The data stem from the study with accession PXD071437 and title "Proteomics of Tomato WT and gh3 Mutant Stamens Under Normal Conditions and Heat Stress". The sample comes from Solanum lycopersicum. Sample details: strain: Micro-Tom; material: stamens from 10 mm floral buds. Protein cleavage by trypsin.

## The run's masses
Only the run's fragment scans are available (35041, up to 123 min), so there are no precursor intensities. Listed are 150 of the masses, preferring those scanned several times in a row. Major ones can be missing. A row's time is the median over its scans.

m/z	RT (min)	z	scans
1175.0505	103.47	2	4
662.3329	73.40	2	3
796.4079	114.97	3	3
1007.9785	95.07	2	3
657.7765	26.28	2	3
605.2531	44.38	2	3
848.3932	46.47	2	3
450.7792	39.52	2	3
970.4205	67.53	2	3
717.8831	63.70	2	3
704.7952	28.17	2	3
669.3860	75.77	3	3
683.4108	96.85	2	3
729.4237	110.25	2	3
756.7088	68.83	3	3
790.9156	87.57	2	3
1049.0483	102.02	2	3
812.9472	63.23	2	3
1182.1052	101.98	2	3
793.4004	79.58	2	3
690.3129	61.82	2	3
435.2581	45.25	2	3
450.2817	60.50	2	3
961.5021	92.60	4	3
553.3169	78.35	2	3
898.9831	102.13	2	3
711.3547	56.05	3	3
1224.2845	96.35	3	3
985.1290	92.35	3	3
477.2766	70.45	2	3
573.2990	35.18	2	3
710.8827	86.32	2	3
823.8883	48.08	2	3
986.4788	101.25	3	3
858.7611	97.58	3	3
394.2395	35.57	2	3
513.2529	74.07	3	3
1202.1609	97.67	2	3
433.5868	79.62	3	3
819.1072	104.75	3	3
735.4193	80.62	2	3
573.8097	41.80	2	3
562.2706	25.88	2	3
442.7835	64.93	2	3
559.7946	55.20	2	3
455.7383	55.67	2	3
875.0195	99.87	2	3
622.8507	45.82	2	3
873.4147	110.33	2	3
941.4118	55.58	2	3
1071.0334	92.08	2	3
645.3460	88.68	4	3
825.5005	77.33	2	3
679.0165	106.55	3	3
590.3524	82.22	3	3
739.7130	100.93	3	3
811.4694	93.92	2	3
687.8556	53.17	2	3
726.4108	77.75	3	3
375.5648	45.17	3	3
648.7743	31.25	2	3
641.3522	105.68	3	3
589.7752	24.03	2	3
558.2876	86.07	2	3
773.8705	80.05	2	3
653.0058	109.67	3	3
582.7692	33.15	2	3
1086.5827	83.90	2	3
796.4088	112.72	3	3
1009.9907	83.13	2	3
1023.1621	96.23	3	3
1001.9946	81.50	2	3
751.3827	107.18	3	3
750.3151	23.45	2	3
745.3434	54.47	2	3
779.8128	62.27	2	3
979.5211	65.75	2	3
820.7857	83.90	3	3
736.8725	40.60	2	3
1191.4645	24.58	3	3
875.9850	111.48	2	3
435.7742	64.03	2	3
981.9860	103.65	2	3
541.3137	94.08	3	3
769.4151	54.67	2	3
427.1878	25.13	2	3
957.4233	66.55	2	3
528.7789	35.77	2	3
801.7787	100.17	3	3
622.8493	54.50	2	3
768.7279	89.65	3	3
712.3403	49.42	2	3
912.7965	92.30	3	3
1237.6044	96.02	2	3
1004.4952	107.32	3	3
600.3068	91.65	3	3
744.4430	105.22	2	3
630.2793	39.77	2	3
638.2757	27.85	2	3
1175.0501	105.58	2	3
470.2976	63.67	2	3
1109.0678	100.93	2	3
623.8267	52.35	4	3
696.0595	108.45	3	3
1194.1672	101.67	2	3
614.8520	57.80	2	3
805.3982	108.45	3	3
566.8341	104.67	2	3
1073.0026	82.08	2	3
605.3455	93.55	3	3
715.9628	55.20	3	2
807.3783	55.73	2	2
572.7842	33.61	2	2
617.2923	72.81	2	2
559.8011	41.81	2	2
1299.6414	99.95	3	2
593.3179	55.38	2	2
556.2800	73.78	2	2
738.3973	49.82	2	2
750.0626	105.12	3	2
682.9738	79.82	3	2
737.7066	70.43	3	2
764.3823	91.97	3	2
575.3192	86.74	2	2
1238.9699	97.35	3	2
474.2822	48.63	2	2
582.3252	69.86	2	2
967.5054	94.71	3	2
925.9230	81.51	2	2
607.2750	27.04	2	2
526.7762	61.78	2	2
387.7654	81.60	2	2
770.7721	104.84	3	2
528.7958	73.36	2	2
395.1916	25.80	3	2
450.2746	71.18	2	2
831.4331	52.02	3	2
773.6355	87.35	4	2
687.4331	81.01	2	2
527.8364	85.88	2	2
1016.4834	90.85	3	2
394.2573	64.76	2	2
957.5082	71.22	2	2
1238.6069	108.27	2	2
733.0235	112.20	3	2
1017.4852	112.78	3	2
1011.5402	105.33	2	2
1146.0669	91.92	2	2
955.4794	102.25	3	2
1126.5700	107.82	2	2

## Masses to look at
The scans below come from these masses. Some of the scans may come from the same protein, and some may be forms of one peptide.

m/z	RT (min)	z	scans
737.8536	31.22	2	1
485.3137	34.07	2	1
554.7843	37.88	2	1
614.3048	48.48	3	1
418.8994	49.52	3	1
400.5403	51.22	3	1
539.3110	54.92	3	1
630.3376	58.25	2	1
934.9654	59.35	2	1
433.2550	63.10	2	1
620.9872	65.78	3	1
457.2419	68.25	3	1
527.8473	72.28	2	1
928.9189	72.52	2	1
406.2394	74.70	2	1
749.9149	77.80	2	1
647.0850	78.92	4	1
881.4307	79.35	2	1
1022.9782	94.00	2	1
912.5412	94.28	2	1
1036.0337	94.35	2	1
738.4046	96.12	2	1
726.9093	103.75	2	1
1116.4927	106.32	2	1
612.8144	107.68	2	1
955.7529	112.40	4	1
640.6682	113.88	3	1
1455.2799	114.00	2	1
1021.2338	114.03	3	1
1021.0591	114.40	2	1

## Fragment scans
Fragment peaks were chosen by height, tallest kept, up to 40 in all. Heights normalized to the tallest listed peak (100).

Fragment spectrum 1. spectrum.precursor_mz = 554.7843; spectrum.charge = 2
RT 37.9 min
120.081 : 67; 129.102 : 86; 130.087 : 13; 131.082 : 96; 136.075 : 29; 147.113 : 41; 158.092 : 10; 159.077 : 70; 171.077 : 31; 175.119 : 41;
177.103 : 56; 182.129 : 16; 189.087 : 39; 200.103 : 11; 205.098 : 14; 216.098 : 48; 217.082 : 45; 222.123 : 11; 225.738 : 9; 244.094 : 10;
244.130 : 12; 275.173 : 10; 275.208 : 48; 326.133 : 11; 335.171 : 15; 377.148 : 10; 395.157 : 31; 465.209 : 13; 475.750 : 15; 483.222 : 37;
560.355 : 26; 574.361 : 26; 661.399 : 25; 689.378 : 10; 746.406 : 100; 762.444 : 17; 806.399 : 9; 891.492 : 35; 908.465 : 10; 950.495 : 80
Interpreted peaks:
147.113: y1+ +K
275.208: y2+ +K
574.361: y5+ +ALD
689.378: y6+ +D
746.406: y7+ +G
950.495: y9+ +GF
475.750: y9++
159.077: b2+ +SA
216.098: b3+ +G
129.102: y1-H2O+
130.087: y1-NH3+
131.082: a2+
177.103: int GF-CO
205.098: int GF
244.094: int GDA
244.130: int DK
377.148: int GFGD
120.081: imm. F
Match: SAGFGDALDKK (0.99)
Protein: Pentacotripeptide-repeat region of PRORP domain-containing protein (LOC101259522, A0A3Q7FQP1)

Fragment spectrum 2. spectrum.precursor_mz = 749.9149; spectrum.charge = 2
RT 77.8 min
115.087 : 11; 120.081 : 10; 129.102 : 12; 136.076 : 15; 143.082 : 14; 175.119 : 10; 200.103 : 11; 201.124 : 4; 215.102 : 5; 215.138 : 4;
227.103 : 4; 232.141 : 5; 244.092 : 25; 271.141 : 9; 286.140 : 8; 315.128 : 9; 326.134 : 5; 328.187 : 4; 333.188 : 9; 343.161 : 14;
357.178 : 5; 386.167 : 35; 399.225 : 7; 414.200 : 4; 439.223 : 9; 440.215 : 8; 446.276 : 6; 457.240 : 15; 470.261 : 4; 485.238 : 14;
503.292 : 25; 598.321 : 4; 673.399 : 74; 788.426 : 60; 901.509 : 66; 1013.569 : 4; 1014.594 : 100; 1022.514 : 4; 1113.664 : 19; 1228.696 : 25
Interpreted peaks:
175.119: y1+ +R
232.141: y2+ +G
333.188: y3+ +T
446.276: y4+ +L
503.292: y5+ +G
673.399: y7+ +GI
788.426: y8+ +D
901.509: y9+ +I
1014.594: y10+ +L
1113.664: y11+ +V
1228.696: y12+ +D
143.082: b2+ +AA
271.141: b3+ +Q
386.167: b4+ +D
485.238: b5+ +V
598.321: b6+ +L
115.087: a2+
457.240: a5+
200.103: int AQ
215.102: int DV
215.138: int LT
244.092: int QD
286.140: int IDG
315.128: int AQD
328.187: int DVL
343.161: int QDV
399.225: int LIDG
414.200: int AQDV
Match: AAQDVLIDGIGLTGR (0.99)
Protein: Pentacotripeptide-repeat region of PRORP domain-containing protein (LOC101259522, A0A3Q7FQP1)

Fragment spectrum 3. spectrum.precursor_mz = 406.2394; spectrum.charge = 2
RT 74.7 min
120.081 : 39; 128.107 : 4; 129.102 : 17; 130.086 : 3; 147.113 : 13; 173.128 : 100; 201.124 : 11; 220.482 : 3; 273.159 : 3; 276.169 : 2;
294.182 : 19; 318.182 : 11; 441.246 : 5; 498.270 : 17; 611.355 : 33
Interpreted peaks:
147.113: y1+ +K
294.182: y2+ +F
441.246: y3+ +F
498.270: y4+ +G
611.355: y5+ +L
201.124: b2+ +TV
129.102: y1-H2O+
130.086: y1-NH3+
276.169: y2-H2O+
173.128: a2+
318.182: int LGF
120.081: imm. F
Match: TVLGFFK (0.99)
Protein: Pentacotripeptide-repeat region of PRORP domain-containing protein (LOC101259522, A0A3Q7FQP1)

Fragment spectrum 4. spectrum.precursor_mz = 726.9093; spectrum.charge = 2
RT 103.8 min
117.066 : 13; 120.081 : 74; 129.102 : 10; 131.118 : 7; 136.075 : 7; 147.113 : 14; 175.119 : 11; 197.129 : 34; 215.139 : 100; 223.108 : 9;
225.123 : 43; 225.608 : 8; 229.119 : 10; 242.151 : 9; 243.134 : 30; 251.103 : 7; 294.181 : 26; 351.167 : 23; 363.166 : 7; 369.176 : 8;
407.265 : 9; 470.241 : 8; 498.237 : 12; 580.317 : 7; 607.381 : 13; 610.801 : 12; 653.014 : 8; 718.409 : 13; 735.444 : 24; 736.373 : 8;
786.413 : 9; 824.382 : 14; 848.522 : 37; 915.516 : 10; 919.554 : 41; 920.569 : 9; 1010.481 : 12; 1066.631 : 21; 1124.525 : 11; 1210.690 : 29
Interpreted peaks:
147.113: y1+ +K
294.181: y2+ +F
407.265: y3+ +L
607.381: y5+ +SL
735.444: y6+ +Q
848.522: y7+ +L
919.554: y8+ +A
1066.631: y9+ +F
1210.690: y11+ +GS
243.134: b2+ +EL
129.102: y1-H2O+
225.123: b2-H2O+
369.176: b4-H2O+
215.139: a2+
242.151: int LQ
363.166: int GSFA
120.081: imm. F
Match: ELGSFALQSLLFK (0.99)
Protein: Protein TRIGALACTOSYLDIACYLGLYCEROL 4, chloroplastic (LOC101246470, A0A3Q7EJI3)

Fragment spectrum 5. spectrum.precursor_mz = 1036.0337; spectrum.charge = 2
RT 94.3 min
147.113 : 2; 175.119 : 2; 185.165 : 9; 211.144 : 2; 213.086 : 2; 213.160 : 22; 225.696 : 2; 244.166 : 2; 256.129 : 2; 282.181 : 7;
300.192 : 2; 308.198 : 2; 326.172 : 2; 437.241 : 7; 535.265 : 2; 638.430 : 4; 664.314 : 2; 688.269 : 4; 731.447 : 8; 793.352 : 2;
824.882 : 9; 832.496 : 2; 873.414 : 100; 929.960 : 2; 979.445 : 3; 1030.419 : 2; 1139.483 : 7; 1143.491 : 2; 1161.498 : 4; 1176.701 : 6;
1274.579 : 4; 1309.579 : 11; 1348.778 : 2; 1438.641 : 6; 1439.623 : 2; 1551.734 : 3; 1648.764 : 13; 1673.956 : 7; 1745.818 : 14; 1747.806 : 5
Interpreted peaks:
175.119: y1+ +R
535.265: y4+ +TC(+57.02)V
664.314: y5+ +E
793.352: y6+ +E
979.445: y8+ +SV
1139.483: y9+ +C(+57.02)
1309.579: y11+ +GL
1438.641: y12+ +E
1648.764: y14+ +PL
824.882: y14++
1745.818: y15+ +P
873.414: y15++
929.960: y16++ +L
213.160: b2+ +VL
185.165: a2+
211.144: int LP
308.198: int LPP
437.241: int PPLE
Match: VLLPPLEGLC(+57.02)SVEETC(+57.02)VR (0.99)
Protein: Phosphatase PP2A regulatory subunit A/Splicing factor 3B subunit 1-like HEAT repeat domain-containing protein (LOC101267244, A0A3Q7GXD1)

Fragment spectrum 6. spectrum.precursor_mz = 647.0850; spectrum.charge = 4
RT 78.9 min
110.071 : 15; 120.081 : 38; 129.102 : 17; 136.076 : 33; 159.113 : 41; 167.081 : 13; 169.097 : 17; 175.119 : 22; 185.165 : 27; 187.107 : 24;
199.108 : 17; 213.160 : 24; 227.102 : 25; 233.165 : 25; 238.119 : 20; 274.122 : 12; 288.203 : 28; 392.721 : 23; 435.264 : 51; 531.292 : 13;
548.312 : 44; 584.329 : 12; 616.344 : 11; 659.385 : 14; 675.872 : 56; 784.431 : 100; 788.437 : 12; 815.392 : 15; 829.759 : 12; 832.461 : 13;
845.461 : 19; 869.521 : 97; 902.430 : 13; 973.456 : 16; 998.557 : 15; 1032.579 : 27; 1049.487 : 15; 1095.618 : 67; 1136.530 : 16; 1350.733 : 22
Interpreted peaks:
175.119: y1+ +R
288.203: y2+ +L
531.292: y4+ +NE
659.385: y5+ +K
869.521: y7+ +PL
435.264: y7++
998.557: y8+ +E
1095.618: y9+ +P
548.312: y9++
1350.733: y12+ +PSA
675.872: y12++
187.107: b2+ +VS
169.097: b2-H2O+
159.113: a2+
199.108: int PE-CO
227.102: int PE
110.071: imm. H
120.081: imm. F
136.076: imm. Y
Match: VSSC(+57.02)GLFHIAYPSAPEPLKNELR (0.90)
Protein: Phosphatase PP2A regulatory subunit A/Splicing factor 3B subunit 1-like HEAT repeat domain-containing protein (LOC101267244, A0A3Q7GXD1)

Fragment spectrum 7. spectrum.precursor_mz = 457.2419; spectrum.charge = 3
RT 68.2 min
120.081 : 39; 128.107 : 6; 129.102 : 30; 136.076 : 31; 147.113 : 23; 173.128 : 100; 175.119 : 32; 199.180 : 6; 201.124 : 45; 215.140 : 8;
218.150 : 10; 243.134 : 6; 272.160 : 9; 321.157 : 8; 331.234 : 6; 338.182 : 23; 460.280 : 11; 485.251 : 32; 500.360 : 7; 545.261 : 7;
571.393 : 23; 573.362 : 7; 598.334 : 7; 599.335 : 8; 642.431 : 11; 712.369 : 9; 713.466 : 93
Interpreted peaks:
175.119: y1+ +R
338.182: y2+ +Y
485.251: y3+ +F
598.334: y4+ +L
712.369: y5+ +N
545.261: b5+
321.157: y2-NH3+
120.081: imm. F
136.076: imm. Y
Match: KTEDALNLFYR (0.99)
Protein: Pentacotripeptide-repeat region of PRORP domain-containing protein (LOC101259522, A0A3Q7FQP1)
Looks chimeric with: SIAAAVLLR, charge 2, m/z 457.30; its peaks: b2+ 201.124, b3+ 272.160, y5+ 571.393, y6+ 642.431, y7+ 713.466

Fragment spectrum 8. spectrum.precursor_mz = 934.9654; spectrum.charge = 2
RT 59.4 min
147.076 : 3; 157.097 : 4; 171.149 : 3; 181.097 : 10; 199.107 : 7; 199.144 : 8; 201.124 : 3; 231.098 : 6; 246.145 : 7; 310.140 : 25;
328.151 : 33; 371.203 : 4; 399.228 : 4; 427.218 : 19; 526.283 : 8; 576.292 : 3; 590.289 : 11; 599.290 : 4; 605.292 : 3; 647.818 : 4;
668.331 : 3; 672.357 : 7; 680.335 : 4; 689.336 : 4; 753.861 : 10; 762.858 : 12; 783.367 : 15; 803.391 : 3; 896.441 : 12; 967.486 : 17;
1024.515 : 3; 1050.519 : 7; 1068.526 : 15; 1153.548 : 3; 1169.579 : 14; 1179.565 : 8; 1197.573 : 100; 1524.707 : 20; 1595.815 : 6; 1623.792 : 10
Interpreted peaks:
147.076: y2+ +GA
246.145: y3+ +V
672.357: y7+
371.203: b3+ +VDR
668.331: b6+ +PAE
783.367: b7+ +D
896.441: b8+ +I
967.486: b9+ +A
1068.526: b10+ +T
1197.573: b11+ +E
599.290: b11++
647.818: b12++ +P
1524.707: b14+ +TE
762.858: b14++
1623.792: b15+ +V
1050.519: b10-H2O+
1179.565: b11-H2O+
590.289: b11-H2O++
689.336: b13-H2O++
753.861: b14-H2O++
803.391: b15-H2O++
1169.579: a11+
157.097: int VG
171.149: int VV-CO
181.097: int PT-H2O
199.107: int PT
199.144: int VV
231.098: int TE
310.140: int TEP-H2O
328.151: int TEP
427.218: int PTEV
526.283: int PTEVV
Match: VDRPAEDIATEPTEVVGA (0.99)
Protein: Small ribosomal subunit protein eS1 (A0A3Q7I881)

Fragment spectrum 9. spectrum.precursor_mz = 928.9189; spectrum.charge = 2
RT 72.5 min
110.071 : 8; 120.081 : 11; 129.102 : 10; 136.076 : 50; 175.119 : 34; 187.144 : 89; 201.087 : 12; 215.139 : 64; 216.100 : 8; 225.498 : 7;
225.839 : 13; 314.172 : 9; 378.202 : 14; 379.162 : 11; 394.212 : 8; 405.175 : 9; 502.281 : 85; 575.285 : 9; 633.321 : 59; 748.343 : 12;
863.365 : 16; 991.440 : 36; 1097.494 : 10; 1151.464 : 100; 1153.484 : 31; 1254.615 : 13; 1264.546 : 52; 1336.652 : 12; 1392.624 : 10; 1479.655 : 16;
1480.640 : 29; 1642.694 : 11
Interpreted peaks:
175.119: y1+ +R
502.281: y4+ +PMV
633.321: y5+ +M
748.343: y6+ +D
863.365: y7+ +D
991.440: y8+ +Q
1151.464: y9+ +C(+57.02)
1264.546: y10+ +L
1642.694: y13+ +YSQ
215.139: b2+ +TI
378.202: b3+ +Y
575.285: b5-H2O+
187.144: a2+
216.100: int SQ
379.162: int YSQ
136.076: imm. Y
Match: TIYSQLC(+57.02)QDDMPMVR (0.99)
Protein: Phosphatase PP2A regulatory subunit A/Splicing factor 3B subunit 1-like HEAT repeat domain-containing protein (LOC101267244, A0A3Q7GXD1)

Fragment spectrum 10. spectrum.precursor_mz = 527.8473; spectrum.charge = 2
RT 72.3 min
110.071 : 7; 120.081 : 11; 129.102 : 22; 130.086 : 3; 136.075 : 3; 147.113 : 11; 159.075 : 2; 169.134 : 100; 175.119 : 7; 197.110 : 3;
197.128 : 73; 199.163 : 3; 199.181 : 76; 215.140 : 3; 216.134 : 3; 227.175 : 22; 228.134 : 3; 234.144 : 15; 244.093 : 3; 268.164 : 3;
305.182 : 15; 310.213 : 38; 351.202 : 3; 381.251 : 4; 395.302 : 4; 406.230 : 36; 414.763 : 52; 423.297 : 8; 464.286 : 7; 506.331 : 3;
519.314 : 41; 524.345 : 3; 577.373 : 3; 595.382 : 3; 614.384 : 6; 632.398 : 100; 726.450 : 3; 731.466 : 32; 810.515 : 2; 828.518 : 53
Interpreted peaks:
147.113: y1+ +K
234.144: y2+ +S
305.182: y3+ +A
406.230: y4+ +T
519.314: y5+ +I
632.398: y6+ +I
731.466: y7+ +V
828.518: y8+ +P
414.763: y8++
227.175: b2+ +LL
423.297: b4+ +PV
129.102: y1-H2O+
130.086: y1-NH3+
216.134: y2-H2O+
614.384: y6-H2O+
810.515: y8-H2O+
199.181: a2+
395.302: a4+
159.075: int AS
169.134: int PV-CO
197.128: int PV
215.140: int IT
310.213: int LPV
524.345: int PVIIT
595.382: int PVIITA
Match: LLPVIITASK (0.99)
Protein: Phosphatase PP2A regulatory subunit A/Splicing factor 3B subunit 1-like HEAT repeat domain-containing protein (LOC101267244, A0A3Q7GXD1)

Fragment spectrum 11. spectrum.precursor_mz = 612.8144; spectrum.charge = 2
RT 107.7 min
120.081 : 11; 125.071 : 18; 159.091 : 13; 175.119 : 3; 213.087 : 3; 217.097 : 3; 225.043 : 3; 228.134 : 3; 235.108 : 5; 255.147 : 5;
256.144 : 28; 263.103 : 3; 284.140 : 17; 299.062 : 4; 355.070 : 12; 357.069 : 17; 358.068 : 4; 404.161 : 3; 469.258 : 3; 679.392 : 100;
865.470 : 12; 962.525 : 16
Interpreted peaks:
175.119: y1+ +R
469.258: y3+ +FF
679.392: y5+ +PI
865.470: y6+ +W
962.525: y7+ +P
263.103: b2+ +FD
235.108: a2+
213.087: int DP
256.144: int PW-CO
284.140: int PW
120.081: imm. F
159.091: imm. W
Match: FDPWPIFFR (0.99)
Protein: Mitochondrial ATP synthase 6 kDa subunit (K4C6I9)

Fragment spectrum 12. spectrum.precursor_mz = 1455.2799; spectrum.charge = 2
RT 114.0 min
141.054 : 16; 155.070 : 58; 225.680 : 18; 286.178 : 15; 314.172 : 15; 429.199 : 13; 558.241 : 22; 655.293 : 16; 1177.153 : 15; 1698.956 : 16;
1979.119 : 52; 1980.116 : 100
Interpreted peaks:
1979.119: y17+
314.172: b3+ +(+42.01)-SAI
429.199: b4+ +D
558.241: b5+ +E
655.293: b6+ +P
286.178: a3+
1980.116: y17+ 13C
Match: (+42.01)-SAIDEPLYPIAVLIDELKNEDIQLR (0.60) / none of these (0.40)
Protein: Phosphatase PP2A regulatory subunit A/Splicing factor 3B subunit 1-like HEAT repeat domain-containing protein (LOC101267244, A0A3Q7GXD1), if the peptide is right

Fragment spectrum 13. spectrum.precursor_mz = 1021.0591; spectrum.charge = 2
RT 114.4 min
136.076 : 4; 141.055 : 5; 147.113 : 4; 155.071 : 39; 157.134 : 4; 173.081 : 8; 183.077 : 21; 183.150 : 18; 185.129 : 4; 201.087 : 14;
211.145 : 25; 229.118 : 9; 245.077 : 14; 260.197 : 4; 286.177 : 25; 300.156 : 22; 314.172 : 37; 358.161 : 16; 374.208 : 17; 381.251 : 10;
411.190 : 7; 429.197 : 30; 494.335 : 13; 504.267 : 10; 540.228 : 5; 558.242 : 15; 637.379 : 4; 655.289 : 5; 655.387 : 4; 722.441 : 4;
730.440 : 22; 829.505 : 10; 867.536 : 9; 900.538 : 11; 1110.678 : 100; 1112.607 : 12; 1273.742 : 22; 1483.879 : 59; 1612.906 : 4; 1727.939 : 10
Interpreted peaks:
147.113: y1+ +K
260.197: y2+ +L
504.267: y4+ +DE
730.440: y6+ +LI
829.505: y7+ +V
900.538: y8+ +A
1110.678: y10+ +PI
1273.742: y11+ +Y
637.379: y11++
1483.879: y13+ +PL
1727.939: y15+ +DE
201.087: b2+ +(+42.01)-SA
314.172: b3+ +I
429.197: b4+ +D
558.242: b5+ +E
655.289: b6+ +P
183.077: b2-H2O+
411.190: b4-H2O+
540.228: b5-H2O+
286.177: a3+
157.134: int AI-CO
183.150: int PL-CO
185.129: int AI
211.145: int PL
229.118: int ID
245.077: int DE
300.156: int AID
358.161: int IDE
374.208: int PLY
381.251: int PIAV
494.335: int PIAVL
655.387: int PLYPIA
136.076: imm. Y
Match: (+42.01)-SAIDEPLYPIAVLIDELK (0.99)
Protein: Phosphatase PP2A regulatory subunit A/Splicing factor 3B subunit 1-like HEAT repeat domain-containing protein (LOC101267244, A0A3Q7GXD1)

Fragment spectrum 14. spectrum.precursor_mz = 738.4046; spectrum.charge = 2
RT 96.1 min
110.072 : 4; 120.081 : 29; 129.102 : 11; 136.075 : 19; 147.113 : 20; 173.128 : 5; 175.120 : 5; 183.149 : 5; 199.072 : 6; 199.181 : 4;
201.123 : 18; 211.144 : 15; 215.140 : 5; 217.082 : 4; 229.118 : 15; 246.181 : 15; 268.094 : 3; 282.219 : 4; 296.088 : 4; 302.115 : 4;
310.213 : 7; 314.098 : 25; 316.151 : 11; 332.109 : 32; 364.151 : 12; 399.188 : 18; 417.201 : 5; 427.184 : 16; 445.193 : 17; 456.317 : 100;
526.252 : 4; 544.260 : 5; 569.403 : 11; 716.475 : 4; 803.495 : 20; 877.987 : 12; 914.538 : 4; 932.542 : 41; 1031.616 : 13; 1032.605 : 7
Interpreted peaks:
147.113: y1+ +K
246.181: y2+ +V
456.317: y4+ +PL
569.403: y5+ +I
716.475: y6+ +F
803.495: y7+ +S
932.542: y8+ +E
1031.616: y9+ +V
217.082: b2+ +ES
332.109: b3+ +D
445.193: b4+ +L
544.260: b5+ +V
129.102: y1-H2O+
914.538: y8-H2O+
199.072: b2-H2O+
314.098: b3-H2O+
427.184: b4-H2O+
526.252: b5-H2O+
417.201: a4+
183.149: int IP-CO
201.123: int DL-CO
211.144: int IP
229.118: int DL
310.213: int PLV
316.151: int SDL
364.151: int ESF
120.081: imm. F
Match: ESDLVESFIPLVK (0.99)
Protein: Phosphatase PP2A regulatory subunit A/Splicing factor 3B subunit 1-like HEAT repeat domain-containing protein (LOC101267244, A0A3Q7GXD1)

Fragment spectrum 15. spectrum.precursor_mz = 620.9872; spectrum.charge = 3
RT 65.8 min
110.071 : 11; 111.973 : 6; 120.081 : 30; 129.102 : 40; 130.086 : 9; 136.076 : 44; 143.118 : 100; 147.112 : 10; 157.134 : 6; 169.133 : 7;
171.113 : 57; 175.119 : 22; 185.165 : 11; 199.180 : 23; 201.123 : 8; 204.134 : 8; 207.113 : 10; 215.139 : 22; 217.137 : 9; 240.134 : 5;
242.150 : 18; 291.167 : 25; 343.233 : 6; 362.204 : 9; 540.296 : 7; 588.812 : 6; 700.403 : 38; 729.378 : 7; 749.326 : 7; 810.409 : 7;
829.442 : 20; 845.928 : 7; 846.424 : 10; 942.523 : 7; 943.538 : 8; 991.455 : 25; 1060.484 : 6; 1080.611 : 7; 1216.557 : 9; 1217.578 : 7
Interpreted peaks: none
Match: unknown

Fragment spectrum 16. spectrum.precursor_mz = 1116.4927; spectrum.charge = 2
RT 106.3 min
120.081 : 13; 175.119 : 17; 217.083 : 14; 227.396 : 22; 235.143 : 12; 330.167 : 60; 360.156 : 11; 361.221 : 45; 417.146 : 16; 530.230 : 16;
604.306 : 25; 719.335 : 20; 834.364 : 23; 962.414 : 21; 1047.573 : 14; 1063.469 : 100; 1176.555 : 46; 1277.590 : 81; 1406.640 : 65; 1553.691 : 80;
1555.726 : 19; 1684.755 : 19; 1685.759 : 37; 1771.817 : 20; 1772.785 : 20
Interpreted peaks:
175.119: y1+ +R
361.221: y3+ +SV
604.306: y5+ +QD
719.335: y6+ +D
834.364: y7+ +D
962.414: y8+ +Q
1063.469: y9+ +T
1176.555: y10+ +L
1277.590: y11+ +T
1406.640: y12+ +E
1553.691: y13+ +F
1684.755: y14+ +M
217.083: b2+ +TD
330.167: b3+ +I
530.230: b5-H2O+
120.081: imm. F
1685.759: y14+ 13C
Match: TDIMSMFETLTQDDQDSVR (0.99)
Protein: Phosphatase PP2A regulatory subunit A/Splicing factor 3B subunit 1-like HEAT repeat domain-containing protein (LOC101267244, A0A3Q7GXD1)

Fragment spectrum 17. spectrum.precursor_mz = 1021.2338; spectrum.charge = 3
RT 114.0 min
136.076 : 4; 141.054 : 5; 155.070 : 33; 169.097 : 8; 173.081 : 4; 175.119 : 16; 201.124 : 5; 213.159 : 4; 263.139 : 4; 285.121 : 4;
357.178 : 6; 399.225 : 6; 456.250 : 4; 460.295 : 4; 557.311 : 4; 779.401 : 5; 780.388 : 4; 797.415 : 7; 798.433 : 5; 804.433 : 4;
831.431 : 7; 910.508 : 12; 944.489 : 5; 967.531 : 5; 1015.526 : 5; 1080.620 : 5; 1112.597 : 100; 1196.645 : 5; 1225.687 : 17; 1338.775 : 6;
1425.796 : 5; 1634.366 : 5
Interpreted peaks:
175.119: y1+ +R
831.431: y7+
944.489: y8+ +I
1015.526: y9+ +A
1112.597: y10+ +P
1225.687: y11+ +L
1338.775: y12+ +L
1425.796: y13+ +S
357.178: b3+ +LDQ
456.250: b4+ +V
797.415: b7+ +NQV
910.508: b8+ +I
967.531: b9+ +G
1080.620: b10+ +I
779.401: b7-H2O+
780.388: b7-NH3+
201.124: a2+
169.097: int PA
213.159: int VI
399.225: int IGID
Match: LDQVNQVIGIDLLSQSLLPAIVELAEDR (0.99)
Protein: Phosphatase PP2A regulatory subunit A/Splicing factor 3B subunit 1-like HEAT repeat domain-containing protein (LOC101267244, A0A3Q7GXD1)

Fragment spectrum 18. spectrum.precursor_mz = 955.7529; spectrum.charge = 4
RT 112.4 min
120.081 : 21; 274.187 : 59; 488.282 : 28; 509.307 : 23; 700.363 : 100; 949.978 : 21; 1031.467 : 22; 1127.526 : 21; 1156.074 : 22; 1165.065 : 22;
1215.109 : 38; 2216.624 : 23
Interpreted peaks:
274.187: y2+ +VR
488.282: y4+ +VD
700.363: y6+ +PD
1031.467: y9+ +SED
949.978: y16++
1165.065: y20++
1127.526: y10-NH3+
1156.074: y20-H2O++
509.307: b5-H2O+
Match: VLQSVIPIVEQSVVESTIRPC(+57.02)LVELSEDPDVDVR (0.60) / none of these (0.40)
Protein: Phosphatase PP2A regulatory subunit A/Splicing factor 3B subunit 1-like HEAT repeat domain-containing protein (LOC101267244, A0A3Q7GXD1), if the peptide is right

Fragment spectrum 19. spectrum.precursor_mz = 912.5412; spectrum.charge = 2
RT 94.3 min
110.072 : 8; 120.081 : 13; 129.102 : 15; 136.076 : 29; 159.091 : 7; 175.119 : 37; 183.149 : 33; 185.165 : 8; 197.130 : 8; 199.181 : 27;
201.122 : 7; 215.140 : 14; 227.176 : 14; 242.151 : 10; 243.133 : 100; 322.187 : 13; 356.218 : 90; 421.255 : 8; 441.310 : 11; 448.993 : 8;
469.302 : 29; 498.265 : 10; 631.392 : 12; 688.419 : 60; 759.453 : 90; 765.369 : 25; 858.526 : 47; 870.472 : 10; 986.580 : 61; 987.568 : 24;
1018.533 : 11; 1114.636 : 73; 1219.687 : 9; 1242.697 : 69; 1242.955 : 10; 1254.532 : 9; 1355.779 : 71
Interpreted peaks:
175.119: y1+ +R
322.187: y2+ +F
421.255: y3+ +V
631.392: y5+ +PI
688.419: y6+ +G
759.453: y7+ +A
858.526: y8+ +V
986.580: y9+ +Q
1114.636: y10+ +Q
1242.697: y11+ +Q
1355.779: y12+ +L
243.133: b2+ +LE
356.218: b3+ +L
469.302: b4+ +I
215.140: a2+
441.310: a4+
199.181: int LI-CO
227.176: int LI
242.151: int LQ
498.265: int LQQQ
120.081: imm. F
Match: LELILQQQVAGPIVFR (0.99)
Protein: Protein TRIGALACTOSYLDIACYLGLYCEROL 4, chloroplastic (LOC101246470, A0A3Q7EJI3)

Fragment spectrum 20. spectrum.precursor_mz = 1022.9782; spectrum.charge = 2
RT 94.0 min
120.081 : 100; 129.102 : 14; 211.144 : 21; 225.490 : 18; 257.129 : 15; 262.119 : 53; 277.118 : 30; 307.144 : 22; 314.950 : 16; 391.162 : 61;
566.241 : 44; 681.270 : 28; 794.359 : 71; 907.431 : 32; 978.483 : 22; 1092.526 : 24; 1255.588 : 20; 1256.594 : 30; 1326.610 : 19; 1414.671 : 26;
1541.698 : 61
Interpreted peaks:
307.144: y2+ +C(+57.02)K
566.241: y4+ +C(+57.02)V
681.270: y5+ +D
794.359: y6+ +L
907.431: y7+ +I
978.483: y8+ +A
1092.526: y9+ +N
1255.588: y10+ +Y
1326.610: y11+ +A
1541.698: y14+ +GAS
262.119: b3+ +GGF
391.162: b4+ +E
129.102: y1-H2O+
277.118: int FE
120.081: imm. F
1256.594: y10+ 13C
Match: GGFEIGASAYNAILDC(+57.02)VC(+57.02)K (0.99)
Protein: Pentacotripeptide-repeat region of PRORP domain-containing protein (LOC101259522, A0A3Q7FQP1)

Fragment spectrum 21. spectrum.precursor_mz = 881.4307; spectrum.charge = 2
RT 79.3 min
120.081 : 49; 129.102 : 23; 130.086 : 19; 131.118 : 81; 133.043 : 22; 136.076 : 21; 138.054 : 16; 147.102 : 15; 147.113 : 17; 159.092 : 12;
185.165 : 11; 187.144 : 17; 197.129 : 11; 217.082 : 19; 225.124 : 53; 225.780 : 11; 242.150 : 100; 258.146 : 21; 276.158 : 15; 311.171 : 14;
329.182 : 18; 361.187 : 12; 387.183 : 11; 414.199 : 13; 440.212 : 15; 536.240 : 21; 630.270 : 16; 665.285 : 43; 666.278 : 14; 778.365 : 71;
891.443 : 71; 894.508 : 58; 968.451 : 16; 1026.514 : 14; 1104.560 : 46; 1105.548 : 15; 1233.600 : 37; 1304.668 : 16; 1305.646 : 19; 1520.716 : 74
Interpreted peaks:
147.113: y1+ +K
276.158: y2+ +E
536.240: y4+ +ME
665.285: y5+ +E
778.365: y6+ +L
891.443: y7+ +L
1104.560: y9+ +NV
1233.600: y10+ +E
1520.716: y13+ +SEA
242.150: b2+ +LQ
329.182: b3+ +S
129.102: y1-H2O+
130.086: y1-NH3+
258.146: y2-H2O+
225.124: b2-NH3+
311.171: b3-H2O+
440.212: b4-H2O+
217.082: int SE
414.199: int AENV
Match: LQSEAENVLLEMEEK (0.99)
Protein: Pentacotripeptide-repeat region of PRORP domain-containing protein (LOC101259522, A0A3Q7FQP1)

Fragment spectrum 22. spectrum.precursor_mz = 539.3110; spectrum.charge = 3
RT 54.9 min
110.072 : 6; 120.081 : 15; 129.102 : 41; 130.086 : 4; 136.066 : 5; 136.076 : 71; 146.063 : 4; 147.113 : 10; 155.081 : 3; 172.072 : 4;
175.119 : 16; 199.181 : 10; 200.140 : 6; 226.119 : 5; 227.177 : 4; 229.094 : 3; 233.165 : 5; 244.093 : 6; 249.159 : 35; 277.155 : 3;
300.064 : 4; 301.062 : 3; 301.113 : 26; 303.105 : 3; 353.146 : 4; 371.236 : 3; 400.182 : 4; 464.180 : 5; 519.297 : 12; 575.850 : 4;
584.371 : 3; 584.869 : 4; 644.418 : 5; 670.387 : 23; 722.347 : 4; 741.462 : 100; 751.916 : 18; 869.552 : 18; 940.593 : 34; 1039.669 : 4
Interpreted peaks:
175.119: y1+ +R
644.418: y6+
741.462: y7+ +P
371.236: y7++
869.552: y8+ +K
940.593: y9+ +A
1039.669: y10+ +V
584.371: y11++ +Q
670.387: y13++ +GD
751.916: y14++ +Y
277.155: b2+ +IY
575.850: y11-NH3++
249.159: a2+
155.081: int PG
199.181: int II-CO
200.140: int AK
227.177: int II
244.093: int DQ
301.113: int GDQ
400.182: int GDQV
464.180: int YGDQ
136.076: imm. Y
584.869: y11++ 13C
Match: IYGDQVAKPGSIIVR (0.99)
Protein: Large ribosomal subunit protein bL27c (LOC101244639, A0A3Q7JPG0)

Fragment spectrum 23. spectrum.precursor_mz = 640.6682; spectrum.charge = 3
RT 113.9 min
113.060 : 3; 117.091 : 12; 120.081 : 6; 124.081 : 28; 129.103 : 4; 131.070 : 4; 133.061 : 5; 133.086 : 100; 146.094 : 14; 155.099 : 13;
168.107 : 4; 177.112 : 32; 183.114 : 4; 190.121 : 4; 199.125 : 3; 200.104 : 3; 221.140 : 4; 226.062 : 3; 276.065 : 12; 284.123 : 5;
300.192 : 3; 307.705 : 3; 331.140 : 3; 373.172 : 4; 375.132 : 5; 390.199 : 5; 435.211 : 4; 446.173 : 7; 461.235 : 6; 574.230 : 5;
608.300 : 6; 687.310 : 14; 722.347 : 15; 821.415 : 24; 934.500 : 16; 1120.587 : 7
Interpreted peaks:
390.199: y3+ +QDK
461.235: y4+ +A
608.300: y5+ +F
722.347: y6+ +N
821.415: y7+ +V
934.500: y8+ +I
1120.587: y10+ +SV
276.065: b2+ +DC(+57.02)
375.132: b3+ +V
446.173: b4+ +A
574.230: b5+ +Q
687.310: b6+ +I
129.103: y1-H2O+
373.172: y3-NH3+
300.192: int LSV
120.081: imm. F
Match: DC(+57.02)VAQILSVIVNFAQDK (0.99)
Protein: Phosphatase PP2A regulatory subunit A/Splicing factor 3B subunit 1-like HEAT repeat domain-containing protein (LOC101267244, A0A3Q7GXD1)

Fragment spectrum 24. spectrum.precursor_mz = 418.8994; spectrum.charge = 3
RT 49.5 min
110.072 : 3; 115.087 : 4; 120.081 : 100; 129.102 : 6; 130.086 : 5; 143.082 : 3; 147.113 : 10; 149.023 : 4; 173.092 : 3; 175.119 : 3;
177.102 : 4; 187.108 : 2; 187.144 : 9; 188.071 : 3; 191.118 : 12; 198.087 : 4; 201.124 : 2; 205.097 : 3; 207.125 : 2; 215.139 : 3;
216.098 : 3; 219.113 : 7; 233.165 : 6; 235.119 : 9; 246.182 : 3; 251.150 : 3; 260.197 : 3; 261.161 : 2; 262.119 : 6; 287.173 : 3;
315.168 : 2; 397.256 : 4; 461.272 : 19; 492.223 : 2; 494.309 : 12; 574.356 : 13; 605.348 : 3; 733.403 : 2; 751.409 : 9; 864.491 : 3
Interpreted peaks:
147.113: y1+ +K
260.197: y2+ +L
397.256: y3+ +H
494.309: y4+ +P
751.409: y6+ +EQ
864.491: y7+ +I
219.113: b2+ +FA
129.102: y1-H2O+
130.086: y1-NH3+
733.403: y6-H2O+
191.118: a2+
115.087: int AA-CO
143.082: int AA
173.092: int AT
187.144: int TI-CO
207.125: int PH-CO
215.139: int TI
235.119: int PH
251.150: int HL
492.223: int EQPH
110.072: imm. H
120.081: imm. F
Match: FAATIEQPHLK (0.99)
Protein: Phosphatase PP2A regulatory subunit A/Splicing factor 3B subunit 1-like HEAT repeat domain-containing protein (LOC101267244, A0A3Q7GXD1)

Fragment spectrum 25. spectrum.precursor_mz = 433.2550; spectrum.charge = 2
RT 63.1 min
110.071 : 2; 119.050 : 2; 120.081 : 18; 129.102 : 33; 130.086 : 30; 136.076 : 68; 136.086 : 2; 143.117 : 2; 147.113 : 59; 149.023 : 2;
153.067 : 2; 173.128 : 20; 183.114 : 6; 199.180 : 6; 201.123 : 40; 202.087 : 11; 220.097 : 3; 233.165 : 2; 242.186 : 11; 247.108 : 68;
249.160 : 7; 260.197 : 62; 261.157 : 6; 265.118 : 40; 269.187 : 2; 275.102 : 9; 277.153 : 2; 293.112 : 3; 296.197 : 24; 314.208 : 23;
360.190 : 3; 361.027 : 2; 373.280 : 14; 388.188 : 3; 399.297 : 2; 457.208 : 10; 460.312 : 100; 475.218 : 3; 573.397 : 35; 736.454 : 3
Interpreted peaks:
147.113: y1+ +K
260.197: y2+ +L
373.280: y3+ +L
460.312: y4+ +S
573.397: y5+ +I
736.454: y6+ +Y
293.112: b2+ +EY
129.102: y1-H2O+
130.086: y1-NH3+
242.186: y2-H2O+
275.102: b2-H2O+
388.188: b3-H2O+
475.218: b4-H2O+
265.118: a2+
173.128: int IS-CO
183.114: int IS-H2O
201.123: int IS
249.160: int YI-CO
277.153: int YI
296.197: int ISL-H2O
314.208: int ISL
136.076: imm. Y
Match: EYISLLK (0.95)
Protein: Photosystem I reaction center subunit V, chloroplastic (LOC101263732, A0A3Q7HIP8)

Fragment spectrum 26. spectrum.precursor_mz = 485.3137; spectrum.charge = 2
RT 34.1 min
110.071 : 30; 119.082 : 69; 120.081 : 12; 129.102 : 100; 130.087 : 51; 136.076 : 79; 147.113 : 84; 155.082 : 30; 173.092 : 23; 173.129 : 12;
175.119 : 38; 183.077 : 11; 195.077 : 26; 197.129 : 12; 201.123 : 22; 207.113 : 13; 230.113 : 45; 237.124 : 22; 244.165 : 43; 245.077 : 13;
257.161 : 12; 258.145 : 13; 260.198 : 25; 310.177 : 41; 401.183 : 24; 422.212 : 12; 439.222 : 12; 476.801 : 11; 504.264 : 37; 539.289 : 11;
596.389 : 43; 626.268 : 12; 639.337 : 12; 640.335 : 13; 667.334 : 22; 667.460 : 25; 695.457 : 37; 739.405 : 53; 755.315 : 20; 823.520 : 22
Interpreted peaks:
147.113: y1+ +K
244.165: y2+ +P
201.123: b2+ +SI
258.145: b3+ +G
823.520: b8+
129.102: y1-H2O+
130.087: y1-NH3+
695.457: y6-NH3+
173.129: a2+
476.801: precursor-NH3++
Match: SIGIKRAPK (0.45) / RVVGLAVQK (0.30) / none of these (0.25)
Another sequence also explains some of the peaks.
Protein: Thioredoxin domain-containing protein (LOC101244047, A0A3Q7IL69), if the peptide is right

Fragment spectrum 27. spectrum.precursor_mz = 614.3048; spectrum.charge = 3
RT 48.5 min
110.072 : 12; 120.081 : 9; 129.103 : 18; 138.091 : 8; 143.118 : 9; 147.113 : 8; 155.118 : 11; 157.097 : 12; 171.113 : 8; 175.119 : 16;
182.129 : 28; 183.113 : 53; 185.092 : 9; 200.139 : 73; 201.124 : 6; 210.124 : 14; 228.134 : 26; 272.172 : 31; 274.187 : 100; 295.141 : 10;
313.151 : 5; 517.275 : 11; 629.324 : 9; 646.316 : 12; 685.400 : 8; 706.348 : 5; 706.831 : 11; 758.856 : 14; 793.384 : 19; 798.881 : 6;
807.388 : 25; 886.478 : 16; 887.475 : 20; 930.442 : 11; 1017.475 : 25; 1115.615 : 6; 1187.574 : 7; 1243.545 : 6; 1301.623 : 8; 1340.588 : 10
Interpreted peaks:
175.119: y1+ +R
274.187: y2+ +V
517.275: y5+ +AGD
646.316: y6+ +E
793.384: y7+ +F
930.442: y8+ +H
1017.475: y9+ +S
1187.574: y11+ +GI
1301.623: y12+ +N
758.856: y14++ +SQ
807.388: y15++ +P
228.134: b2+ +QV
706.831: y13-NH3++
798.881: y15-NH3++
210.124: b2-H2O+
200.139: a2+
143.118: int GI-CO
157.097: int PS-CO
171.113: int GI
183.113: int IS-H2O
185.092: int PS
201.124: int IS
295.141: int PSQ-H2O
313.151: int PSQ
110.072: imm. H
120.081: imm. F
Match: QVPSQNGISHFEAGDVR (0.99)
Protein: Photosystem I reaction center subunit V, chloroplastic (LOC101263732, A0A3Q7HIP8)

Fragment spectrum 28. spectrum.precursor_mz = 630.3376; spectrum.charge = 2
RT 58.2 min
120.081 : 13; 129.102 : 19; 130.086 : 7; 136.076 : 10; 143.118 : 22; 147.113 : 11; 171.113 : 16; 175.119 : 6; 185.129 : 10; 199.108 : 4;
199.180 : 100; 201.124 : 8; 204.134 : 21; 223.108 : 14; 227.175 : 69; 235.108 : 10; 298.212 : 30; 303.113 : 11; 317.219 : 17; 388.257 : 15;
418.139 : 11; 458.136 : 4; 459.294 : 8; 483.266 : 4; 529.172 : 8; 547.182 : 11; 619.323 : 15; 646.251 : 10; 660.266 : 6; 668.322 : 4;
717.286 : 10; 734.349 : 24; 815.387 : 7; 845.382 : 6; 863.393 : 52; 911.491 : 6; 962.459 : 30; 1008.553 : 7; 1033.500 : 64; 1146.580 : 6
Interpreted peaks:
147.113: y1+ +K
204.134: y2+ +G
317.219: y3+ +L
388.257: y4+ +A
459.294: y5+ +A
619.323: y6+ +C(+57.02)
734.349: y7+ +D
863.393: y8+ +E
962.459: y9+ +V
1033.500: y10+ +A
1146.580: y11+ +L
227.175: b2+ +LL
298.212: b3+ +A
129.102: y1-H2O+
130.086: y1-NH3+
845.382: y8-H2O+
199.180: a2+
143.118: int AV-CO
171.113: int AV
185.129: int LA
303.113: int C(+57.02)AA
418.139: int DC(+57.02)AA
Match: LLAVEDC(+57.02)AALGK (0.99)
Protein: Phosphatase PP2A regulatory subunit A/Splicing factor 3B subunit 1-like HEAT repeat domain-containing protein (LOC101267244, A0A3Q7GXD1)

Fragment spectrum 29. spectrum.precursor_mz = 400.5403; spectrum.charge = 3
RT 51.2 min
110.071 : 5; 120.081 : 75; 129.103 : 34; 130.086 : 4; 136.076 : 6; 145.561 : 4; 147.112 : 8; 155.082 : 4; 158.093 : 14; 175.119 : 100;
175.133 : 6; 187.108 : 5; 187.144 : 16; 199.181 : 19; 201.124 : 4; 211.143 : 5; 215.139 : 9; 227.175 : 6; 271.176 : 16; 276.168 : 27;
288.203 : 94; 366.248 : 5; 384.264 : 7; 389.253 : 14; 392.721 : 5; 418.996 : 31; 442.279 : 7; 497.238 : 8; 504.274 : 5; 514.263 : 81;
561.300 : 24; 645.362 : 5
Interpreted peaks:
175.119: y1+ +R
389.253: y3+ +LT
504.274: y4+ +D
561.300: y5+ +G
276.168: b2+ +FK
158.093: y1-NH3+
120.081: imm. F
Match: FKESFGDLTR (0.90)
Protein: Protein TRIGALACTOSYLDIACYLGLYCEROL 4, chloroplastic (LOC101246470, A0A3Q7EJI3)

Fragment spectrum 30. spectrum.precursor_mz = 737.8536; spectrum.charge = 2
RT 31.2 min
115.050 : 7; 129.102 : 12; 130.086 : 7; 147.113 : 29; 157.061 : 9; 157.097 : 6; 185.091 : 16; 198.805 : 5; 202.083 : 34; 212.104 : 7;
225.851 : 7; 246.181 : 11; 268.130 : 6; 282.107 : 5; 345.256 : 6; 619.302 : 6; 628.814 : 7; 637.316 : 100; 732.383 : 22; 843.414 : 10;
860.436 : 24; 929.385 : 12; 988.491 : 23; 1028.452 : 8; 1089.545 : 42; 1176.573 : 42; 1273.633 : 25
Interpreted peaks:
147.113: y1+ +K
246.181: y2+ +V
732.383: y6+
860.436: y7+ +Q
988.491: y8+ +Q
1089.545: y9+ +T
1176.573: y10+ +S
1273.633: y11+ +P
637.316: y11++
202.083: b2+ +SN
129.102: y1-H2O+
130.086: y1-NH3+
843.414: y7-NH3+
282.107: b3-NH3+
157.097: int PS-CO
185.091: int PS
212.104: int NP
Match: SNPSTQQEEEVVK (0.99)
Protein: cAMP-regulated phosphoprotein 19-related protein (LOC101266760, A0A3Q7EL82)

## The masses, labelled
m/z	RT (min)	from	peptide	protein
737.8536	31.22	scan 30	SNPSTQQEEEVVK	cAMP-regulated phosphoprotein 19-related protein (A0A3Q7EL82)
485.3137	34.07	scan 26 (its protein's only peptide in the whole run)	SIGIKRAPK (only a guess)	Thioredoxin domain-containing protein (A0A3Q7IL69), if the peptide is right (rests on one peptide)
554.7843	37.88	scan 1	SAGFGDALDKK	Pentacotripeptide-repeat region of PRORP domain-containing protein (A0A3Q7FQP1)
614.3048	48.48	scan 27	QVPSQNGISHFEAGDVR	Photosystem I reaction center subunit V, chloroplastic (A0A3Q7HIP8)
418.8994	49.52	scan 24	FAATIEQPHLK	Phosphatase PP2A regulatory subunit A/Splicing factor 3B subunit 1-like HEAT repeat domain-containing protein (A0A3Q7GXD1)
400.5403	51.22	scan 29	FKESFGDLTR	Protein TRIGALACTOSYLDIACYLGLYCEROL 4, chloroplastic (A0A3Q7EJI3)
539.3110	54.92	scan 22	IYGDQVAKPGSIIVR	Large ribosomal subunit protein bL27c (A0A3Q7JPG0)
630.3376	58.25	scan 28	LLAVEDC(+57.02)AALGK	Phosphatase PP2A regulatory subunit A/Splicing factor 3B subunit 1-like HEAT repeat domain-containing protein (A0A3Q7GXD1)
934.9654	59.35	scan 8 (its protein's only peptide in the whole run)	VDRPAEDIATEPTEVVGA	Small ribosomal subunit protein eS1 (A0A3Q7I881) (rests on one peptide)
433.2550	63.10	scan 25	EYISLLK	Photosystem I reaction center subunit V, chloroplastic (A0A3Q7HIP8)
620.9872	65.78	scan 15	no label	-
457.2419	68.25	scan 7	KTEDALNLFYR	Pentacotripeptide-repeat region of PRORP domain-containing protein (A0A3Q7FQP1)
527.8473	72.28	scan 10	LLPVIITASK	Phosphatase PP2A regulatory subunit A/Splicing factor 3B subunit 1-like HEAT repeat domain-containing protein (A0A3Q7GXD1)
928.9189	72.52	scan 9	TIYSQLC(+57.02)QDDMPMVR	Phosphatase PP2A regulatory subunit A/Splicing factor 3B subunit 1-like HEAT repeat domain-containing protein (A0A3Q7GXD1)
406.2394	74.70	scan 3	TVLGFFK	Pentacotripeptide-repeat region of PRORP domain-containing protein (A0A3Q7FQP1)
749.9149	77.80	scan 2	AAQDVLIDGIGLTGR	Pentacotripeptide-repeat region of PRORP domain-containing protein (A0A3Q7FQP1)
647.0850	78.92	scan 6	VSSC(+57.02)GLFHIAYPSAPEPLKNELR	Phosphatase PP2A regulatory subunit A/Splicing factor 3B subunit 1-like HEAT repeat domain-containing protein (A0A3Q7GXD1)
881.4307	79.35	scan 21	LQSEAENVLLEMEEK	Pentacotripeptide-repeat region of PRORP domain-containing protein (A0A3Q7FQP1)
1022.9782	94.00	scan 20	GGFEIGASAYNAILDC(+57.02)VC(+57.02)K	Pentacotripeptide-repeat region of PRORP domain-containing protein (A0A3Q7FQP1)
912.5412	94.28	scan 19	LELILQQQVAGPIVFR	Protein TRIGALACTOSYLDIACYLGLYCEROL 4, chloroplastic (A0A3Q7EJI3)
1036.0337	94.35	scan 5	VLLPPLEGLC(+57.02)SVEETC(+57.02)VR	Phosphatase PP2A regulatory subunit A/Splicing factor 3B subunit 1-like HEAT repeat domain-containing protein (A0A3Q7GXD1)
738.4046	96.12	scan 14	ESDLVESFIPLVK	Phosphatase PP2A regulatory subunit A/Splicing factor 3B subunit 1-like HEAT repeat domain-containing protein (A0A3Q7GXD1)
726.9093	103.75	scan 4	ELGSFALQSLLFK	Protein TRIGALACTOSYLDIACYLGLYCEROL 4, chloroplastic (A0A3Q7EJI3)
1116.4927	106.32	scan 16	TDIMSMFETLTQDDQDSVR	Phosphatase PP2A regulatory subunit A/Splicing factor 3B subunit 1-like HEAT repeat domain-containing protein (A0A3Q7GXD1)
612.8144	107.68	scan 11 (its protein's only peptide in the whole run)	FDPWPIFFR	Mitochondrial ATP synthase 6 kDa subunit (K4C6I9) (rests on one peptide)
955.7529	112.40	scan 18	VLQSVIPIVEQSVVESTIRPC(+57.02)LVELSEDPDVDVR (uncertain)	Phosphatase PP2A regulatory subunit A/Splicing factor 3B subunit 1-like HEAT repeat domain-containing protein (A0A3Q7GXD1), if the peptide is right
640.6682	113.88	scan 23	DC(+57.02)VAQILSVIVNFAQDK	Phosphatase PP2A regulatory subunit A/Splicing factor 3B subunit 1-like HEAT repeat domain-containing protein (A0A3Q7GXD1)
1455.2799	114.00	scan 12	(+42.01)-SAIDEPLYPIAVLIDELKNEDIQLR (uncertain)	Phosphatase PP2A regulatory subunit A/Splicing factor 3B subunit 1-like HEAT repeat domain-containing protein (A0A3Q7GXD1), if the peptide is right
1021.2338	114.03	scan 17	LDQVNQVIGIDLLSQSLLPAIVELAEDR	Phosphatase PP2A regulatory subunit A/Splicing factor 3B subunit 1-like HEAT repeat domain-containing protein (A0A3Q7GXD1)
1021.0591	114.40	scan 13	(+42.01)-SAIDEPLYPIAVLIDELK	Phosphatase PP2A regulatory subunit A/Splicing factor 3B subunit 1-like HEAT repeat domain-containing protein (A0A3Q7GXD1)

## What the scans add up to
- Scans 1, 2, 3, 7, 20 and 21: 6 peptides of Pentacotripeptide-repeat region of PRORP domain-containing protein (LOC101259522, A0A3Q7FQP1). These scans cover residues 126-132, 162-176, 275-293, 303-317, 338-348 and 386-396 of its 522 residues.
- Scans 4, 19 and 29: 3 peptides of Protein TRIGALACTOSYLDIACYLGLYCEROL 4, chloroplastic (LOC101246470, A0A3Q7EJI3). These scans cover residues 73-85, 342-351 and 389-404 of its 458 residues.
- Scans 5, 6, 9, 10, 13, 14, 16, 17, 23, 24 and 28: 11 peptides of Phosphatase PP2A regulatory subunit A/Splicing factor 3B subunit 1-like HEAT repeat domain-containing protein (LOC101267244, A0A3Q7GXD1). These scans cover residues 2-19, 86-103, 119-131, 143-180, 190-231, 237-253, 382-409 and 515-524 of its 581 residues. Scans 12 and 18 may belong here too.
- Scans 25 and 27: 2 peptides of Photosystem I reaction center subunit V, chloroplastic (LOC101263732, A0A3Q7HIP8). These scans cover residues 81-97 and 100-106 of its 146 residues.